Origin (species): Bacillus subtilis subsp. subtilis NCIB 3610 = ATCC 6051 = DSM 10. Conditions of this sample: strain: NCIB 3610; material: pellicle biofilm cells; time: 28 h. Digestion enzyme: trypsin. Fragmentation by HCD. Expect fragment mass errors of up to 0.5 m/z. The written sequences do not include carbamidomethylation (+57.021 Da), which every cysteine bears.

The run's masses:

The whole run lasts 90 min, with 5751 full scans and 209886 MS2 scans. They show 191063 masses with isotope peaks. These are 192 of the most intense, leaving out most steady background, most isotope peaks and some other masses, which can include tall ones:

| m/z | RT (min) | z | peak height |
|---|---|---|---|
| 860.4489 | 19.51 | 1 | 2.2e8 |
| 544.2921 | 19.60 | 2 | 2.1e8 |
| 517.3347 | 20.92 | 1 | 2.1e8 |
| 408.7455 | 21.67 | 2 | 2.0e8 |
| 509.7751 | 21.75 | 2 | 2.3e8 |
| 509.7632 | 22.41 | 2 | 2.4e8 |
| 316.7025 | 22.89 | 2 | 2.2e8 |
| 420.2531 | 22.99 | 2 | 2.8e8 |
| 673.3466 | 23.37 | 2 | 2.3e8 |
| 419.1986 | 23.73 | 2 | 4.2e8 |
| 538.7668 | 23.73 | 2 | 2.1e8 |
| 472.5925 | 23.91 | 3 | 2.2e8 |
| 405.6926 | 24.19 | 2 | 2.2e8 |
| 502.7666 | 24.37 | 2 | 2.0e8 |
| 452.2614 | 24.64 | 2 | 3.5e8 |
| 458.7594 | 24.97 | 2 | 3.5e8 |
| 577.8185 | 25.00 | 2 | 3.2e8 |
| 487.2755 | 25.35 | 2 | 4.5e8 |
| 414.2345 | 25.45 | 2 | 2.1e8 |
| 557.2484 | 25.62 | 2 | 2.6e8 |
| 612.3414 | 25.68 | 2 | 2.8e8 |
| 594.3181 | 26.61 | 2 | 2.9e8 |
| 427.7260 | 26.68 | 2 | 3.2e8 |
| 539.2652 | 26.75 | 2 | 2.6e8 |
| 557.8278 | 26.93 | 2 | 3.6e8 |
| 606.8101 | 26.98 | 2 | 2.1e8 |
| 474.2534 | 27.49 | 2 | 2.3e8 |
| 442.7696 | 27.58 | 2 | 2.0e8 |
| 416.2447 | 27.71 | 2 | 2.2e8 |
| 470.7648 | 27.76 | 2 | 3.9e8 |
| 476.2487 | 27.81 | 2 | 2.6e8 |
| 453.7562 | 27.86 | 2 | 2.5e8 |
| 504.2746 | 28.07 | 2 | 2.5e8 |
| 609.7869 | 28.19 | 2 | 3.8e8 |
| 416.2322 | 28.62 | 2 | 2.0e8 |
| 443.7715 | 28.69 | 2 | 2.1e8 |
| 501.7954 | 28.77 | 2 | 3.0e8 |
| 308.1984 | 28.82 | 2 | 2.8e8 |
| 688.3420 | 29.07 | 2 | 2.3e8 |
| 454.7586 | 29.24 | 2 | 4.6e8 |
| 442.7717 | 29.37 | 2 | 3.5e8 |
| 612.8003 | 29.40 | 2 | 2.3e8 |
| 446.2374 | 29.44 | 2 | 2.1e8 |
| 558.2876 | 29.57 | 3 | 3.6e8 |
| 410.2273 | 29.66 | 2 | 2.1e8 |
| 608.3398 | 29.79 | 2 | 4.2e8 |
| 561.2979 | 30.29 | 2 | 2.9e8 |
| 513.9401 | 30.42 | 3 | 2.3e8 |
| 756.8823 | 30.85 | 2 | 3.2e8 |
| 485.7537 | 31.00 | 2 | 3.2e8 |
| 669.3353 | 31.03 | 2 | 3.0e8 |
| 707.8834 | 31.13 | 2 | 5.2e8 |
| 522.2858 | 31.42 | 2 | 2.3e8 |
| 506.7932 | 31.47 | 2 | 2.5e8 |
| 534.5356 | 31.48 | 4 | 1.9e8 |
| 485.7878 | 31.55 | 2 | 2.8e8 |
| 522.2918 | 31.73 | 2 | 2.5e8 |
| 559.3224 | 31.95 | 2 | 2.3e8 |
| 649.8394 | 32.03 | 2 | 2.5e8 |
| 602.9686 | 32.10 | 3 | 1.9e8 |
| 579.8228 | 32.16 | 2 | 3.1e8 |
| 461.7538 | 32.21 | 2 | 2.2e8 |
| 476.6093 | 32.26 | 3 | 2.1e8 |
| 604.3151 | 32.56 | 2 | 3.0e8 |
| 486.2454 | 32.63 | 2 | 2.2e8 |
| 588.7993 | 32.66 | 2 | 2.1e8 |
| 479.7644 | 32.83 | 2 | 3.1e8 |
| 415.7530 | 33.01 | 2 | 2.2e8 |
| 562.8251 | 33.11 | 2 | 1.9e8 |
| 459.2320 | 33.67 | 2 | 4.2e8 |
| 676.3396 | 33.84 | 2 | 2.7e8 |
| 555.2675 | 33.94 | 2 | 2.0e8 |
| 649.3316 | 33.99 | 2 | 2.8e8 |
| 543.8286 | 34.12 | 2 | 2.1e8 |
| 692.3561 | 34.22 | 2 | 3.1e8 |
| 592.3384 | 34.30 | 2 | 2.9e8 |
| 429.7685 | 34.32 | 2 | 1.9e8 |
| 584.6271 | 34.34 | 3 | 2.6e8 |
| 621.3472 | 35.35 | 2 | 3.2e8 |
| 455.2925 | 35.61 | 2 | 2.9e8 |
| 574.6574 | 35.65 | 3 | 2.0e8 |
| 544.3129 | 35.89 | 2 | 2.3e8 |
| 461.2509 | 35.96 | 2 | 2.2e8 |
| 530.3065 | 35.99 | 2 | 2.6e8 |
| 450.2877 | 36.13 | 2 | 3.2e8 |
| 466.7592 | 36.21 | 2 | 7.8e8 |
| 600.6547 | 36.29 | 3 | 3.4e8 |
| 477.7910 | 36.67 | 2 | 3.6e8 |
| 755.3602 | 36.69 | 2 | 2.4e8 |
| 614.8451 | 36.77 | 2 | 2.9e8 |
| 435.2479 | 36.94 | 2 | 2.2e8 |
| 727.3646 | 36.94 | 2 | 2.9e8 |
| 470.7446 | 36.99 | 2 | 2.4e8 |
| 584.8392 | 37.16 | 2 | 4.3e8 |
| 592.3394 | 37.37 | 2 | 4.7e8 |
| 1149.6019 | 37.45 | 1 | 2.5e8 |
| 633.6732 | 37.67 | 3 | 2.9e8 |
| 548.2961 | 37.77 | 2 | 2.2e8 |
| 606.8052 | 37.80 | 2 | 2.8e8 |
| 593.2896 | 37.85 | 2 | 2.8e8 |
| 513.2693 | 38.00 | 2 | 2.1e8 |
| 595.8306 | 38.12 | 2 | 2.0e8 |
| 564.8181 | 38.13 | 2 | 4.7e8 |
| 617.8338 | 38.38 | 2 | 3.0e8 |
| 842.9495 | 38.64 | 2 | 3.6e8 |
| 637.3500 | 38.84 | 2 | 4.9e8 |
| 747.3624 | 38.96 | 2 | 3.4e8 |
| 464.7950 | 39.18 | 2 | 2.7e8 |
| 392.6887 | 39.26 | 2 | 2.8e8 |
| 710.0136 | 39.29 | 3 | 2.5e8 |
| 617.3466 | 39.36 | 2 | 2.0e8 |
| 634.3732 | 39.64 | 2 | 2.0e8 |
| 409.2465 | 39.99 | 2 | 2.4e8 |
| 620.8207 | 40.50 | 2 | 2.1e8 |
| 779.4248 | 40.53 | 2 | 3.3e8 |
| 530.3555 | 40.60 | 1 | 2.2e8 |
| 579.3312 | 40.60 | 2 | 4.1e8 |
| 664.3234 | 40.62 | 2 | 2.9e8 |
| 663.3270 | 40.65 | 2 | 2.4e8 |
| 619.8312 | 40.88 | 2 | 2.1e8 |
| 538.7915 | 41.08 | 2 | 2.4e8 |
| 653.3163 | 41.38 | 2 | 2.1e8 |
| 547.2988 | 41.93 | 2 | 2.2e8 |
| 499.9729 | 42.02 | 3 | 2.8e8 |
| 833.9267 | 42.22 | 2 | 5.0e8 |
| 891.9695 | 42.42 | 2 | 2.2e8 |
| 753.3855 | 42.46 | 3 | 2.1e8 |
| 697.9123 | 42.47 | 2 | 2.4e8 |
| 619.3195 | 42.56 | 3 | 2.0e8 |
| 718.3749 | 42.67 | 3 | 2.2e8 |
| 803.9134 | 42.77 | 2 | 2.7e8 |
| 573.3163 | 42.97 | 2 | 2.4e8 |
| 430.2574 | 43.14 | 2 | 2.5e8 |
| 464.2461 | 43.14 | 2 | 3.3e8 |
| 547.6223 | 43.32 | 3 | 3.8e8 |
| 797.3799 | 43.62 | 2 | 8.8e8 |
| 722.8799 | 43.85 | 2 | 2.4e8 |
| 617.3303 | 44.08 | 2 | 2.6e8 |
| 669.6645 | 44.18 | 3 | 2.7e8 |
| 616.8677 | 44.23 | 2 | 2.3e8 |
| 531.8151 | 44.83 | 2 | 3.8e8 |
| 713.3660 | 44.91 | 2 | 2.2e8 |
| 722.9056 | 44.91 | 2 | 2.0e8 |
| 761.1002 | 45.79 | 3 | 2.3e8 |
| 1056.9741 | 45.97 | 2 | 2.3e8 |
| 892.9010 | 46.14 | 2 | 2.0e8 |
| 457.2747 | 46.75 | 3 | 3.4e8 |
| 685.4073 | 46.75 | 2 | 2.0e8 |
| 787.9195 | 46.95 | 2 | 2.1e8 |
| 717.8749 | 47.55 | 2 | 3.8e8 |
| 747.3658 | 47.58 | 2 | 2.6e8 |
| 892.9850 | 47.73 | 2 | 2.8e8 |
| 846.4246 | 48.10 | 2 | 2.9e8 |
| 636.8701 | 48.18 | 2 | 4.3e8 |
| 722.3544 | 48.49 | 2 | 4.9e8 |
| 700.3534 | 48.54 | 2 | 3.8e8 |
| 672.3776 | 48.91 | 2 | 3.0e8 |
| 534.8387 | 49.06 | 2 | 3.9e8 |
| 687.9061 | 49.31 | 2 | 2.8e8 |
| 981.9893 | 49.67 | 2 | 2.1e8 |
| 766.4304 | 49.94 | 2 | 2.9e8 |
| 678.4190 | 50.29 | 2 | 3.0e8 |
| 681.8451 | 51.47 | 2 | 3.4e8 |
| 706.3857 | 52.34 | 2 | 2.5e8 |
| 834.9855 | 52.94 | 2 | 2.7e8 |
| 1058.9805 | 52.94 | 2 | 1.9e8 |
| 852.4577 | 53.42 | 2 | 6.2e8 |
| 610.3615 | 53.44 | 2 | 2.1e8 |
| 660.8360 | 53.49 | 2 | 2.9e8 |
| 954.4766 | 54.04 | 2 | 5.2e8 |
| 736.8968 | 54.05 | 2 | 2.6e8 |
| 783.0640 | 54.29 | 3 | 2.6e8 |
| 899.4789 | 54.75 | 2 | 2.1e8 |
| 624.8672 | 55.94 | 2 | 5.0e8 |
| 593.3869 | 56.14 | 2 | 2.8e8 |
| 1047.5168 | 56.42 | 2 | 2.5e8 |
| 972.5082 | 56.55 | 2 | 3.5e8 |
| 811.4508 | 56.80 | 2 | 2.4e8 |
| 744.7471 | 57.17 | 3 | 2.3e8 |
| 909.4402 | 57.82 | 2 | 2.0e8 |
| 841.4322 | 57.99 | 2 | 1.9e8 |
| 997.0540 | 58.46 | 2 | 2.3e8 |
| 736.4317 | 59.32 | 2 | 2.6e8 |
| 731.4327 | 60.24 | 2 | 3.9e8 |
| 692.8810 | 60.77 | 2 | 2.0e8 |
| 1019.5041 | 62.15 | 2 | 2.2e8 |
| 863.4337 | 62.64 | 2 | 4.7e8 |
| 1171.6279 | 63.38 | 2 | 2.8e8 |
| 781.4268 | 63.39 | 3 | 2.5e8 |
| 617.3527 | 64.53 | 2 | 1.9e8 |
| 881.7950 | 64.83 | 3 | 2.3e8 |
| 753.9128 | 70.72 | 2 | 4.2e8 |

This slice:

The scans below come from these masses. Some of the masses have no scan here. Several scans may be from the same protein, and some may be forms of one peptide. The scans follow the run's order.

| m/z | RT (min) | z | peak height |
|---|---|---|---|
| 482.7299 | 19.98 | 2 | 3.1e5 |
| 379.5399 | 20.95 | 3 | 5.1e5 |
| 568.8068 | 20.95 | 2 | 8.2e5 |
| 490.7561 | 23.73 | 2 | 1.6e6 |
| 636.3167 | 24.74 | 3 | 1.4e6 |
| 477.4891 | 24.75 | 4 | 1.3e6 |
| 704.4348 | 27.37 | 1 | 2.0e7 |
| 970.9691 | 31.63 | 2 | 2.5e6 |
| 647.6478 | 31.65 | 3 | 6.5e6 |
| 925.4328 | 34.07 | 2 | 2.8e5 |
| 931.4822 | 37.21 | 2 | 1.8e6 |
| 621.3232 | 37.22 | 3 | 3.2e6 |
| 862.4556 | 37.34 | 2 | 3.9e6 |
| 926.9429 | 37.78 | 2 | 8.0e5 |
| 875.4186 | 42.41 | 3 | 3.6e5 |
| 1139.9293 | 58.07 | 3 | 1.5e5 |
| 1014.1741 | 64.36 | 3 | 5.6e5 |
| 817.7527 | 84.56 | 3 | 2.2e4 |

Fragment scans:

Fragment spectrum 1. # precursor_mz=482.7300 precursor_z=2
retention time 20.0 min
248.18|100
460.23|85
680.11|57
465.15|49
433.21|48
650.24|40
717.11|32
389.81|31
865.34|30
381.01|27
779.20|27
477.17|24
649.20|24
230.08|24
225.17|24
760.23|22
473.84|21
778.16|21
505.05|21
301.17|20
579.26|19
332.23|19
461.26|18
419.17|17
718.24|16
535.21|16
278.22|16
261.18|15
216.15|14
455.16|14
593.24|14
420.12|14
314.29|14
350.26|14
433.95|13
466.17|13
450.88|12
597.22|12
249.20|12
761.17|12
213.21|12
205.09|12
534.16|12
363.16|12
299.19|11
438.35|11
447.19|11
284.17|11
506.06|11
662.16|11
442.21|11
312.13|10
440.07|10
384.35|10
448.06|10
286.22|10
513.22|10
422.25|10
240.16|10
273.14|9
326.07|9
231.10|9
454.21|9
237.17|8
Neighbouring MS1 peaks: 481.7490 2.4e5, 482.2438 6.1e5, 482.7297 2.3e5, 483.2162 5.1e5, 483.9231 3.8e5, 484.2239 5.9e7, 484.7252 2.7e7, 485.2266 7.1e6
Suggested sequence: GFYHPDTK - 0.99
Peak assignments: b2 = 205.09, y2 = 248.18, y5++ = 299.19, y3 = 363.16, y4 = 460.23, y4 M+1 = 461.26, precursor-H2O++ = 473.84, b4 = 505.05, y5 = 597.22, b6 = 717.11, b6 M+1 = 718.24, y6 = 760.23, y6 M+1 = 761.17

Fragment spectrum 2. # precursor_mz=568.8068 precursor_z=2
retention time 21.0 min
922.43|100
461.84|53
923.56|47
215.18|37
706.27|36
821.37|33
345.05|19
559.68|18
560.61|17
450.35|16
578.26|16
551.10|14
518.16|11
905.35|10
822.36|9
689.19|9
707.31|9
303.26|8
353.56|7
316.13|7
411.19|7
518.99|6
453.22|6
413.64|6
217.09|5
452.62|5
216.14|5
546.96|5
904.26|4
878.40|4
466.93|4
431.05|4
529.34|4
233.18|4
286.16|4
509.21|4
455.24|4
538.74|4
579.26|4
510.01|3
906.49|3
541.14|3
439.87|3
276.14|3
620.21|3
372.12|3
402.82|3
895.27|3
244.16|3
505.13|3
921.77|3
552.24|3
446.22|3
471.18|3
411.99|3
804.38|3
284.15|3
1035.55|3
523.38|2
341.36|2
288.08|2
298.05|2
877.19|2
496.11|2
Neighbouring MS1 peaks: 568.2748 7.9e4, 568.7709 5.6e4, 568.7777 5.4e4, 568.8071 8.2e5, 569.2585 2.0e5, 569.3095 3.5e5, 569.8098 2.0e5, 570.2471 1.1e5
Suggested sequence: TLTDQQFKR - 0.99
Peak assignments: b2 = 215.18, y2-NH3 = 286.16, a3 = 288.08, b3-H2O = 298.05, y2 = 303.26, b3 = 316.13, b4 = 431.05, y3 = 450.35, y7++ = 461.84, y8++ = 518.16, b5-H2O = 541.14, precursor-H2O++ = 559.68, y4 = 578.26, y4 M+1 = 579.26, y5-NH3 = 689.19, y5 = 706.27, y5 M+1 = 707.31, y6-NH3 = 804.38, y6 = 821.37, y6 M+1 = 822.36, y7-NH3 = 905.35, y7-NH3 M+1 = 906.49, y7 = 922.43, y7 M+1 = 923.56, y8 = 1035.55

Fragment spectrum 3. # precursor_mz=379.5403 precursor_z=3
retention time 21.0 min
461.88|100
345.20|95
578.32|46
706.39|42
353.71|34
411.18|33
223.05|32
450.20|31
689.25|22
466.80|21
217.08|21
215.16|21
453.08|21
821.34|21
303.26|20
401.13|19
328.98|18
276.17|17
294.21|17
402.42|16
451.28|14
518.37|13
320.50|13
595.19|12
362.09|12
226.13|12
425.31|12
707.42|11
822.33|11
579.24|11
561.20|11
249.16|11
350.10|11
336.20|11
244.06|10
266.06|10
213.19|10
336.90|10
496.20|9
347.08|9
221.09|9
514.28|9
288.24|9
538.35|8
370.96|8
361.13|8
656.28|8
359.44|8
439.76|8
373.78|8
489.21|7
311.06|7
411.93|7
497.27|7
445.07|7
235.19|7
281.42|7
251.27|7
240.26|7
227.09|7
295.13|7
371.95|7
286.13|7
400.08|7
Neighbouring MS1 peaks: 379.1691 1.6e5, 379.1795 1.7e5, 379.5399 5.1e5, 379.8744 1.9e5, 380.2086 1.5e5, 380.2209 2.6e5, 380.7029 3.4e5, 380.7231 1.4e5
The same neutral mass as scan 2, at another charge and at about the same time. Shared peaks include that scan's b2, y2, y3, y4, y5, y6, y7++ and y8++.
Suggested sequence: TLTDQQFKR - 0.99
Peak assignments: b2 = 215.16, y2-NH3 = 286.13, a3 = 288.24, y2 = 303.26, y5++ = 353.71, y6++ = 411.18, y3 = 450.20, y7++ = 461.88, y8++ = 518.37, y4 = 578.32, y4 M+1 = 579.24, y5 = 706.39, y5 M+1 = 707.42, y6 = 821.34, y6 M+1 = 822.33

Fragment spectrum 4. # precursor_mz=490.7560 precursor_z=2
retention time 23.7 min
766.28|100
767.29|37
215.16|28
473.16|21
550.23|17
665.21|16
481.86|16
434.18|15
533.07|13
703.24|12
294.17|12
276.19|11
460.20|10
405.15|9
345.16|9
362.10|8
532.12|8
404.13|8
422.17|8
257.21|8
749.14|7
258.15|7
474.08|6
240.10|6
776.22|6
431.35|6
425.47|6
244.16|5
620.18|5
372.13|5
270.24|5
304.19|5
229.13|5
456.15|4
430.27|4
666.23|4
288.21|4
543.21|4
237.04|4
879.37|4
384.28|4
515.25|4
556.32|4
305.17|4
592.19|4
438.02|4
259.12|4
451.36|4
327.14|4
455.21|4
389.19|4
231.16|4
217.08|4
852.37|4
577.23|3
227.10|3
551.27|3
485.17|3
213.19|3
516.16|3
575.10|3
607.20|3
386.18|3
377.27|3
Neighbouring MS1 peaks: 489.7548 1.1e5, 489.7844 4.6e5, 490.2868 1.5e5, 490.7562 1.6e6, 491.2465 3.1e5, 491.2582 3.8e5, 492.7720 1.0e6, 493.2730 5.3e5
Against scan 2, the neutral mass is about 156.10 Da lighter. Shared peaks include scan 2's b2. Moved by the same mass: that scan's y3 to 294.17 (y2 here), y4 to 422.17 (y3 here), y5 to 550.23 (y4 here), y6 to 665.21 (y5 here), y7 to 766.28 (y6 here).
Suggested sequence: TLTDQQFK - 0.99
Peak assignments: b2 = 215.16, a3 = 288.21, y2 = 294.17, y3-H2O = 404.13, y3-NH3 = 405.15, y3 = 422.17, precursor-H2O++ = 481.86, y4 = 550.23, y4 M+1 = 551.27, y5 = 665.21, y5 M+1 = 666.23, y6 = 766.28, y6 M+1 = 767.29, y7 = 879.37

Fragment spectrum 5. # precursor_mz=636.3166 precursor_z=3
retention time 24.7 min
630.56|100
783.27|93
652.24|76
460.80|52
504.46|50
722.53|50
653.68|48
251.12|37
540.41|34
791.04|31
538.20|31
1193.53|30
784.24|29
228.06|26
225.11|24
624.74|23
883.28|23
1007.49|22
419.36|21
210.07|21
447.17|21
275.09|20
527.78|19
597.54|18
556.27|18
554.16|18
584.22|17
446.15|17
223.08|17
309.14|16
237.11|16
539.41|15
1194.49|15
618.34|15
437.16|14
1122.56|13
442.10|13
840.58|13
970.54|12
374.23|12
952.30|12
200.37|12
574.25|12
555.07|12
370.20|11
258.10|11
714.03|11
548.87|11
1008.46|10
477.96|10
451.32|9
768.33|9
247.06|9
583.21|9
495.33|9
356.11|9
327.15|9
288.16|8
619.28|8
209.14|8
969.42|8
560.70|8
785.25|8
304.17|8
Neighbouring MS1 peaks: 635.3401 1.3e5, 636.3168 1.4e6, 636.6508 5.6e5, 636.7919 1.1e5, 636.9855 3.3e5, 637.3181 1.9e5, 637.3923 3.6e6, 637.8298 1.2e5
Suggested sequence: QVVHHLADSHMNSYIR - 0.99
Peak assignments: b2-H2O = 210.07, b2 = 228.06, y2 = 288.16, b3-H2O = 309.14, b3 = 327.15, b4-H2O = 446.15, b4-NH3 = 447.17, y7++ = 460.80, y8-H2O++ = 495.33, y8++ = 504.46, y13+++ = 527.78, y4 = 538.20, b14+++ = 540.41, b5-H2O = 583.21, b5-NH3 = 584.22, y10++ = 597.54, precursor-H2O+++ = 630.56, y5 = 652.24, y11++ = 653.68, y12++ = 722.53, b7-NH3 = 768.33, y6 = 783.27, y6 M+1 = 784.24, y13++ = 791.04, y14++ = 840.58, b9-H2O = 969.42, y8 = 1007.49, y8 M+1 = 1008.46, y9 = 1122.56, y10 = 1193.53, y10 M+1 = 1194.49

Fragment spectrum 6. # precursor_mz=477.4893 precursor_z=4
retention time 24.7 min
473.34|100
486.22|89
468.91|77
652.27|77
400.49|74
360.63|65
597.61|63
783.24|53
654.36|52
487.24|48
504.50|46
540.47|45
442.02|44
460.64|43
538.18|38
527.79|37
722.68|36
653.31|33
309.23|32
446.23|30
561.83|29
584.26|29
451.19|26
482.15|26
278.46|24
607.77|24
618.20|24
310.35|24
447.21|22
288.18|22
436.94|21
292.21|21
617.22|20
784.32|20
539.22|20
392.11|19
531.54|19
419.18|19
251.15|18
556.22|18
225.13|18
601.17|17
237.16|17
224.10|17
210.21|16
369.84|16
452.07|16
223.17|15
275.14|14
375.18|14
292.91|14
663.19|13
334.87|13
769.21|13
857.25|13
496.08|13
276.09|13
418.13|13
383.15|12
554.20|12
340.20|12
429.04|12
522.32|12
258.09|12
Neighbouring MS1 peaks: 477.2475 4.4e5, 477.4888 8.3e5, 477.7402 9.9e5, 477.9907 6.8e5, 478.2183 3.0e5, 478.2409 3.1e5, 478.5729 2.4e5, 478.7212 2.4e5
Same neutral mass as scan 5, in a different charge state and at about the same time. The peaks in common include that scan's y2, y4, y5, y6, y8++, y10++, y12++ and y13+++.
Suggested sequence: QVVHHLADSHMNSYIR - 0.99
Peak assignments: y2 = 288.18, y3 = 451.19, y8++ = 504.50, y13+++ = 527.79, y4 = 538.18, y9++ = 561.83, b5-NH3 = 584.26, y10++ = 597.61, b5 = 601.17, y5 = 652.27, y5 M+1 = 653.31, y12++ = 722.68, y6 = 783.24, y6 M+1 = 784.32

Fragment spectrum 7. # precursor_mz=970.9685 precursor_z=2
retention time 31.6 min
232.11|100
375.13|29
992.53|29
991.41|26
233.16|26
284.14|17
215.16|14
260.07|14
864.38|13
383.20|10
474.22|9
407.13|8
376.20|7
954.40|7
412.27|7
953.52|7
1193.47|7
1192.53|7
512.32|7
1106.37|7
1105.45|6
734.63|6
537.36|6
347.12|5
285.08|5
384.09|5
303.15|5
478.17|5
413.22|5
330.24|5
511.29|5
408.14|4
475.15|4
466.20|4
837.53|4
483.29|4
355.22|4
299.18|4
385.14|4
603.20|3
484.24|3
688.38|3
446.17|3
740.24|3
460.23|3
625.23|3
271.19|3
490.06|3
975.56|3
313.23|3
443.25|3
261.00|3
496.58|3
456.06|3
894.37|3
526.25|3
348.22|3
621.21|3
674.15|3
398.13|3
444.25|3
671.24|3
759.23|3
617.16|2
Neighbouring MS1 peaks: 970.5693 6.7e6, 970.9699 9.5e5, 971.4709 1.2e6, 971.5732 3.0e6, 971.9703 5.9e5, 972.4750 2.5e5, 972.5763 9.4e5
Suggested sequence: TICVFAGSNPGGNEAYKR - 0.99
Peak assignments: b2 = 215.16, y2 = 303.15, a3 = 347.12, b3 = 375.13, b3 M+1 = 376.20, a4 = 446.17, b4-H2O = 456.06, y3 = 466.20, b4 = 474.22, y4 = 537.36, b5-H2O = 603.20, b5 = 621.21, y7 = 837.53, y16++ = 864.38, y8 = 894.37, y9 = 991.41, y10 = 1105.45, y11 = 1192.53

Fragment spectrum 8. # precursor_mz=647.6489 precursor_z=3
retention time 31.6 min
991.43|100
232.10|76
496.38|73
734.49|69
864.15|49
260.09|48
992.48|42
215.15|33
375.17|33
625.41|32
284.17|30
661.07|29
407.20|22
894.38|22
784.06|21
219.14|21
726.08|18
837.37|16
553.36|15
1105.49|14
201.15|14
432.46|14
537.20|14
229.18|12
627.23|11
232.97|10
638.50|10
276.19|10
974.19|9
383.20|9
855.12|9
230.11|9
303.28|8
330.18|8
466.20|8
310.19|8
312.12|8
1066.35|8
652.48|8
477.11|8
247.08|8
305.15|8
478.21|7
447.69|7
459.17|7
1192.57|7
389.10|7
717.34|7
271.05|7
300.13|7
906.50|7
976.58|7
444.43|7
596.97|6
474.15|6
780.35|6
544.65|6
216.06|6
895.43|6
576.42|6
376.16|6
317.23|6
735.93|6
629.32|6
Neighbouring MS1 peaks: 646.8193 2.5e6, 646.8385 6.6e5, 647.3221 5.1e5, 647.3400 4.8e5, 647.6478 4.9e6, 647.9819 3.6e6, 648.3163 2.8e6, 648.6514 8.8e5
Same neutral mass as scan 7, at another charge and at about the same time. Recurring here: that scan's y3, y4, y7, y8, y9, y10, y11 and y16++.
Suggested sequence: TICVFAGSNPGGNEAYKR - 0.99
Peak assignments: b2 = 215.15, y2 = 303.28, b3 = 375.17, b3 M+1 = 376.16, y8++ = 447.69, y3 = 466.20, b4 = 474.15, y9++ = 496.38, y4 = 537.20, y10++ = 553.36, y11++ = 596.97, y12++ = 625.41, b13-H2O++ = 629.32, b13++ = 638.50, y13++ = 661.07, y14++ = 734.49, y6 = 780.35, y15++ = 784.06, y7 = 837.37, y16++ = 864.15, y8 = 894.38, y8 M+1 = 895.43, y9 = 991.43, y9 M+1 = 992.48, y10 = 1105.49, y11 = 1192.57

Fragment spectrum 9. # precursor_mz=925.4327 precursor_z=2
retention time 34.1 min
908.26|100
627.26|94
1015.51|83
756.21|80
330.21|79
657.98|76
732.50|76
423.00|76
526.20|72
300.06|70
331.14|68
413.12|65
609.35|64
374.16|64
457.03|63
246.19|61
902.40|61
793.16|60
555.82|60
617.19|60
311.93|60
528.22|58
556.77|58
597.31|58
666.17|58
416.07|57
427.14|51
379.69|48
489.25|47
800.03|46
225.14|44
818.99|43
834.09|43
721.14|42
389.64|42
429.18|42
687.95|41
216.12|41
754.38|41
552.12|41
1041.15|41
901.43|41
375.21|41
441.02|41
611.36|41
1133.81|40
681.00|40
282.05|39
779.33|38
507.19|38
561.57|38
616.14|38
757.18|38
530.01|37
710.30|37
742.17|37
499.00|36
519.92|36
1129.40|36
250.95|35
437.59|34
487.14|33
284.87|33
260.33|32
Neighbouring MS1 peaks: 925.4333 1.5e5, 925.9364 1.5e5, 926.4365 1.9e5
Suggested sequence: DGSYNPSDIGINNEGAVK - 0.55
Peak assignments: y2 = 246.19, y4 = 374.16, b4 = 423.00, b6-H2O = 616.14, y6 = 617.19, b7 = 721.14, y9 = 901.43, y11 = 1129.40

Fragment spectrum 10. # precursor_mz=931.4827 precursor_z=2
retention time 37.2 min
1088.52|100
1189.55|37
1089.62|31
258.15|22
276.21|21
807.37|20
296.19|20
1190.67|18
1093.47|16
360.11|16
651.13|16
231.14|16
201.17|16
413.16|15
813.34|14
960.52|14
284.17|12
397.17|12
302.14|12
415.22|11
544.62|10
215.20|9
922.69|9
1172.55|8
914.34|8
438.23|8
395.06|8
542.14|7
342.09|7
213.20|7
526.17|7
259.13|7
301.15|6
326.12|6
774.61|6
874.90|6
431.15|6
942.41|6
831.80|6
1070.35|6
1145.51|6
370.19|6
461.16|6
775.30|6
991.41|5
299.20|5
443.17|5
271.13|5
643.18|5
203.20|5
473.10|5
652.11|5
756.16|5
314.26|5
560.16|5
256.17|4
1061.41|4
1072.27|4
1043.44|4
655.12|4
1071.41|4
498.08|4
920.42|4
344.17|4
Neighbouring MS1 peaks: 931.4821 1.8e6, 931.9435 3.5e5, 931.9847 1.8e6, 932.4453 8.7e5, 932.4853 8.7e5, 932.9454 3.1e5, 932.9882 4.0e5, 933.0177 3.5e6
Suggested sequence: LSLTEETPAIRPYDEK - 0.99
Peak assignments: b2 = 201.17, y2-H2O = 258.15, y2 = 276.21, b3-H2O = 296.19, b3 = 314.26, b4-H2O = 397.17, b4 = 415.22, b5-H2O = 526.17, y9++ or b5 = 544.62, y5 = 651.13, y5 M+1 = 652.11, y6 = 807.37, y15++ = 874.90, y7 = 920.42, precursor-H2O++ = 922.69, b9 = 942.41, y8 = 991.41, y9 = 1088.52, y9 M+1 = 1089.62, y10-NH3 = 1172.55, y10 = 1189.55, y10 M+1 = 1190.67

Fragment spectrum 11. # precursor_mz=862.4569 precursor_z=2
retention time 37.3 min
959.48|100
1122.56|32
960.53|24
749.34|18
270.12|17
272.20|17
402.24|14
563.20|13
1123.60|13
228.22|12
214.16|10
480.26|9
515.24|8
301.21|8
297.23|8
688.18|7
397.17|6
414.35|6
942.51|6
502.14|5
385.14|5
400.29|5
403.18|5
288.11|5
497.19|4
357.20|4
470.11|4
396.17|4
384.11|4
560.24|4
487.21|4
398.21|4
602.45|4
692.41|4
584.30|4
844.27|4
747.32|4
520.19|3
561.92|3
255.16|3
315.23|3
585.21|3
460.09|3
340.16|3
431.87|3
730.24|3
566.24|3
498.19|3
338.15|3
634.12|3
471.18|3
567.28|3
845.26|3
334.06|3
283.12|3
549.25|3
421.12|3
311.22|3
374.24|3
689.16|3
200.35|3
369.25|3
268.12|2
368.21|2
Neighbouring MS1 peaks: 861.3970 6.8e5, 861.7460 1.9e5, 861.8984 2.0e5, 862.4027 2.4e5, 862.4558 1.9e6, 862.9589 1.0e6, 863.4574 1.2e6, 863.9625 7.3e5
Suggested sequence: TSVNLSYPIGEYKPR - 0.99
Peak assignments: y2-NH3 = 255.16, b3-H2O = 270.12, y2 = 272.20, b3 = 288.11, a4 = 374.24, b4-H2O = 384.11, b4-NH3 = 385.14, y3 = 400.29, b4 = 402.24, b4 M+1 = 403.18, y8++ = 480.26, a5 = 487.21, b5-H2O = 497.19, b5 = 515.24, y4 = 563.20, b6-H2O = 584.30, y5 = 692.41, b7-H2O = 747.32, y6 = 749.34, y8-NH3 = 942.51, y8 = 959.48, y8 M+1 = 960.53, y9 = 1122.56, y9 M+1 = 1123.60

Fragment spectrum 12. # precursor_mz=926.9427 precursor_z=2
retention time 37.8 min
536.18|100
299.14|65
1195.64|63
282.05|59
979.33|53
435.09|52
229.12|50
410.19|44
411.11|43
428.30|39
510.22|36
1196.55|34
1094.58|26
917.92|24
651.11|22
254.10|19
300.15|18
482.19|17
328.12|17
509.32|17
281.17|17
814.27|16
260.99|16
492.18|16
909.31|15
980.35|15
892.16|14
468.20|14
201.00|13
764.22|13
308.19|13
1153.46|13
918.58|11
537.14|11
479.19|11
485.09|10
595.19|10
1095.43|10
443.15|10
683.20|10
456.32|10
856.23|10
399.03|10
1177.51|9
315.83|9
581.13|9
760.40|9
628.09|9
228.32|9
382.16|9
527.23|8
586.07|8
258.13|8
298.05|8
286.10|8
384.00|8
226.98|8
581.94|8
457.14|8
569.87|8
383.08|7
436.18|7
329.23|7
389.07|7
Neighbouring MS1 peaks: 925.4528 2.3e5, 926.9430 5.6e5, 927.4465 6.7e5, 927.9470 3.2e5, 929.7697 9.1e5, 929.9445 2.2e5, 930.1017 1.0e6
Suggested sequence: QAVEVMTDSQLDTPYR - 0.99
Peak assignments: b3-H2O = 281.17, b3-NH3 = 282.05, b3 = 299.14, b4-H2O = 410.19, b4 = 428.30, y3 = 435.09, y3 M+1 = 436.18, b5-H2O = 509.32, b5-NH3 = 510.22, b5 = 527.23, y4 = 536.18, y4 M+1 = 537.14, y5 = 651.11, y6 = 764.22, b8-H2O = 856.23, y7 = 892.16, precursor-H2O++ = 917.92, y8 = 979.33, y8 M+1 = 980.35, y9 = 1094.58, y9 M+1 = 1095.43, y10-H2O = 1177.51, y10 = 1195.64, y10 M+1 = 1196.55

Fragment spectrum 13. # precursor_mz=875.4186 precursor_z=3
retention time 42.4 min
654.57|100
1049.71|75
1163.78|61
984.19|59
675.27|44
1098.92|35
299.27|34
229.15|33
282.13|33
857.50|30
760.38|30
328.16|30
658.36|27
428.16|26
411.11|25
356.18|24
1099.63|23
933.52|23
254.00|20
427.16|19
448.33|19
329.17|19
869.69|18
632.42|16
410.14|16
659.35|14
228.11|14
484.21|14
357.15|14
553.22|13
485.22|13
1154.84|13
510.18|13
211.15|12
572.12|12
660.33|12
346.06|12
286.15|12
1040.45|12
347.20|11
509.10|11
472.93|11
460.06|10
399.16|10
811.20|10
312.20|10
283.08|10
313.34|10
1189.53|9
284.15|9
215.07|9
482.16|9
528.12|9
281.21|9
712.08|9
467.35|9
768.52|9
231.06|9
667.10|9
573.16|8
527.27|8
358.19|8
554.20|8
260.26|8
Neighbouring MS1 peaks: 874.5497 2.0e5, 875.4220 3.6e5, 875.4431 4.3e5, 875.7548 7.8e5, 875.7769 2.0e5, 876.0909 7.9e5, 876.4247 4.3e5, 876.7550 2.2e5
Relative to scan 12, the neutral mass is about 771.36 Da heavier. Shared peaks include that scan's b3, b4 and b5.
Suggested sequence: QAVEVMTDSQLDTPYRDGGWTVR - 0.90
Peak assignments: b3-H2O or y4++ = 281.21, b3-NH3 = 282.13, b3 = 299.27, b4-H2O = 410.14, b4-NH3 = 411.11, b4 = 428.16, b5-NH3 = 510.18, b5 = 527.27, y11++ = 654.57, b6 = 658.36, y6 = 675.27, y12++ = 712.08, y13++ = 768.52, precursor-H2O+++ = 869.69, y16++ or a9 = 933.52, y17++ = 984.19, y18++ = 1049.71, y19++ = 1098.92, y20++ = 1163.78, y10-NH3 = 1189.53

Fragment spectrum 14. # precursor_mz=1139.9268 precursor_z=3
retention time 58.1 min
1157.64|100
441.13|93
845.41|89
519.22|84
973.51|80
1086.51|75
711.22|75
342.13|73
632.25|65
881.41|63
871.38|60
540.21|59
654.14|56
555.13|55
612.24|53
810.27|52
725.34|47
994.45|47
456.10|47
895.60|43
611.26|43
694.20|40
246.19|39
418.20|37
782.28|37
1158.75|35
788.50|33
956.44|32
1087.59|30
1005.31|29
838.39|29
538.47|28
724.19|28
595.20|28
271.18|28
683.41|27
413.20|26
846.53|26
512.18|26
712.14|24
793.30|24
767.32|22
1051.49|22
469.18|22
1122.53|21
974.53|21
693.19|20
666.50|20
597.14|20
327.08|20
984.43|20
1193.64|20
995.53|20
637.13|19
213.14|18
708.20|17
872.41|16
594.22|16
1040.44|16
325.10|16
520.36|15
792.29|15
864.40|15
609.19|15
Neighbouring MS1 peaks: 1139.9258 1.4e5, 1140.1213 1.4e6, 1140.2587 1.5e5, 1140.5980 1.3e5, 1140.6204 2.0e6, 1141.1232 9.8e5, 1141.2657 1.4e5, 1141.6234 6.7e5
Suggested sequence: no reliable match

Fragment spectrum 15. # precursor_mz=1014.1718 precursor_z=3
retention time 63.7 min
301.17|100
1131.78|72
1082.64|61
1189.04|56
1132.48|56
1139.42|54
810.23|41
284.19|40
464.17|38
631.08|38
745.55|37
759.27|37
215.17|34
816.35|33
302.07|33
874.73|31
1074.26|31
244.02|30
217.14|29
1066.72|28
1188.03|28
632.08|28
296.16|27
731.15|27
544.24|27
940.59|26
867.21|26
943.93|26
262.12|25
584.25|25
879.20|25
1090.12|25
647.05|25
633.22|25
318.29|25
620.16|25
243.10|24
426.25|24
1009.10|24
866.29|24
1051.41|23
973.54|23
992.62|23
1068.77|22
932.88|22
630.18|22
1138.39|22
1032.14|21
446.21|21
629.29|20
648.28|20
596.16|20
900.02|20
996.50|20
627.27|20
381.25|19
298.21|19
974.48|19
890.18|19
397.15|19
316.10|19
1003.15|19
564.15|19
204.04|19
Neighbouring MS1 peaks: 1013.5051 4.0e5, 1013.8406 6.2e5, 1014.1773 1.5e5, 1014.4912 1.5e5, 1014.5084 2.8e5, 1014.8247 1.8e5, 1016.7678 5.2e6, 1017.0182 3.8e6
Suggested sequence: unknown

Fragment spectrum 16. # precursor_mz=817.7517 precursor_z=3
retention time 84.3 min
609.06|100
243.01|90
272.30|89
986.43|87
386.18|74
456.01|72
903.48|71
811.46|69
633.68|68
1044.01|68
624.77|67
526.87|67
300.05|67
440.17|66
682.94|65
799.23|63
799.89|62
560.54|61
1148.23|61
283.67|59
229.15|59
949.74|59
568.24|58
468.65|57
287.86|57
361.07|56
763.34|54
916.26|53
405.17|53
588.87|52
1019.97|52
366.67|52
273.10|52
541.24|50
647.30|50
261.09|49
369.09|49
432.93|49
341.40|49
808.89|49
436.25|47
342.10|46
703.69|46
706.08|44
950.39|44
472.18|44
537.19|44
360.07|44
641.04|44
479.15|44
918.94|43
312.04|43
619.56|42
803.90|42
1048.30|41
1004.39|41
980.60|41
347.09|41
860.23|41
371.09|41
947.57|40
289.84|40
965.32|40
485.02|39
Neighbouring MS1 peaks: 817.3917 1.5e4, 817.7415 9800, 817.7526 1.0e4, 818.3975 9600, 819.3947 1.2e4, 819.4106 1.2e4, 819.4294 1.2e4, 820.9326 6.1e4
Suggested sequence: unknown

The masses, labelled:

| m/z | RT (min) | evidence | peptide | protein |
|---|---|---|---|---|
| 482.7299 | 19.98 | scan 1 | GFYHPDTK | yfiT |
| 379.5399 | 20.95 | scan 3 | TLTDQQFKR | yfiT |
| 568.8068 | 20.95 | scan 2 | TLTDQQFKR | yfiT |
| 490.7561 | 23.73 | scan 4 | TLTDQQFK | yfiT |
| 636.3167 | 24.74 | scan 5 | QVVHHLADSHMNSYIR | yfiT |
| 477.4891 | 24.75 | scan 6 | QVVHHLADSHMNSYIR | yfiT |
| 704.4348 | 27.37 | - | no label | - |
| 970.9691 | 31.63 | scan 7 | TICVFAGSNPGGNEAYKR | yvdD |
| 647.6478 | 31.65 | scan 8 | TICVFAGSNPGGNEAYKR | yvdD |
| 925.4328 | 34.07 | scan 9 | DGSYNPSDIGINNEGAVK (uncertain) | ganS, if the peptide is right |
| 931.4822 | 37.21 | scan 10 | LSLTEETPAIRPYDEK | yfiT |
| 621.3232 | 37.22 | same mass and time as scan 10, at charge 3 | LSLTEETPAIRPYDEK | yfiT |
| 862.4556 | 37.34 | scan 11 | TSVNLSYPIGEYKPR | yfiT |
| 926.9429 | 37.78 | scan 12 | QAVEVMTDSQLDTPYR | yfiT |
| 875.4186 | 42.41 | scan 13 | QAVEVMTDSQLDTPYRDGGWTVR | yfiT |
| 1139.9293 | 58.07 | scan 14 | no label | - |
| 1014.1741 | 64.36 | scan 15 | no label | - |
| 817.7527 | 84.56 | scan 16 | no label | - |

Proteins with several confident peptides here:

- Scans 1, 2, 3, 4, 5, 6, 10, 11, 12 and 13: 8 peptides of Putative metal-dependent hydrolase YfiT (yfiT, O31562). These scans cover residues 2-16, 40-78, 81-96 and 129-145 of its 178 residues.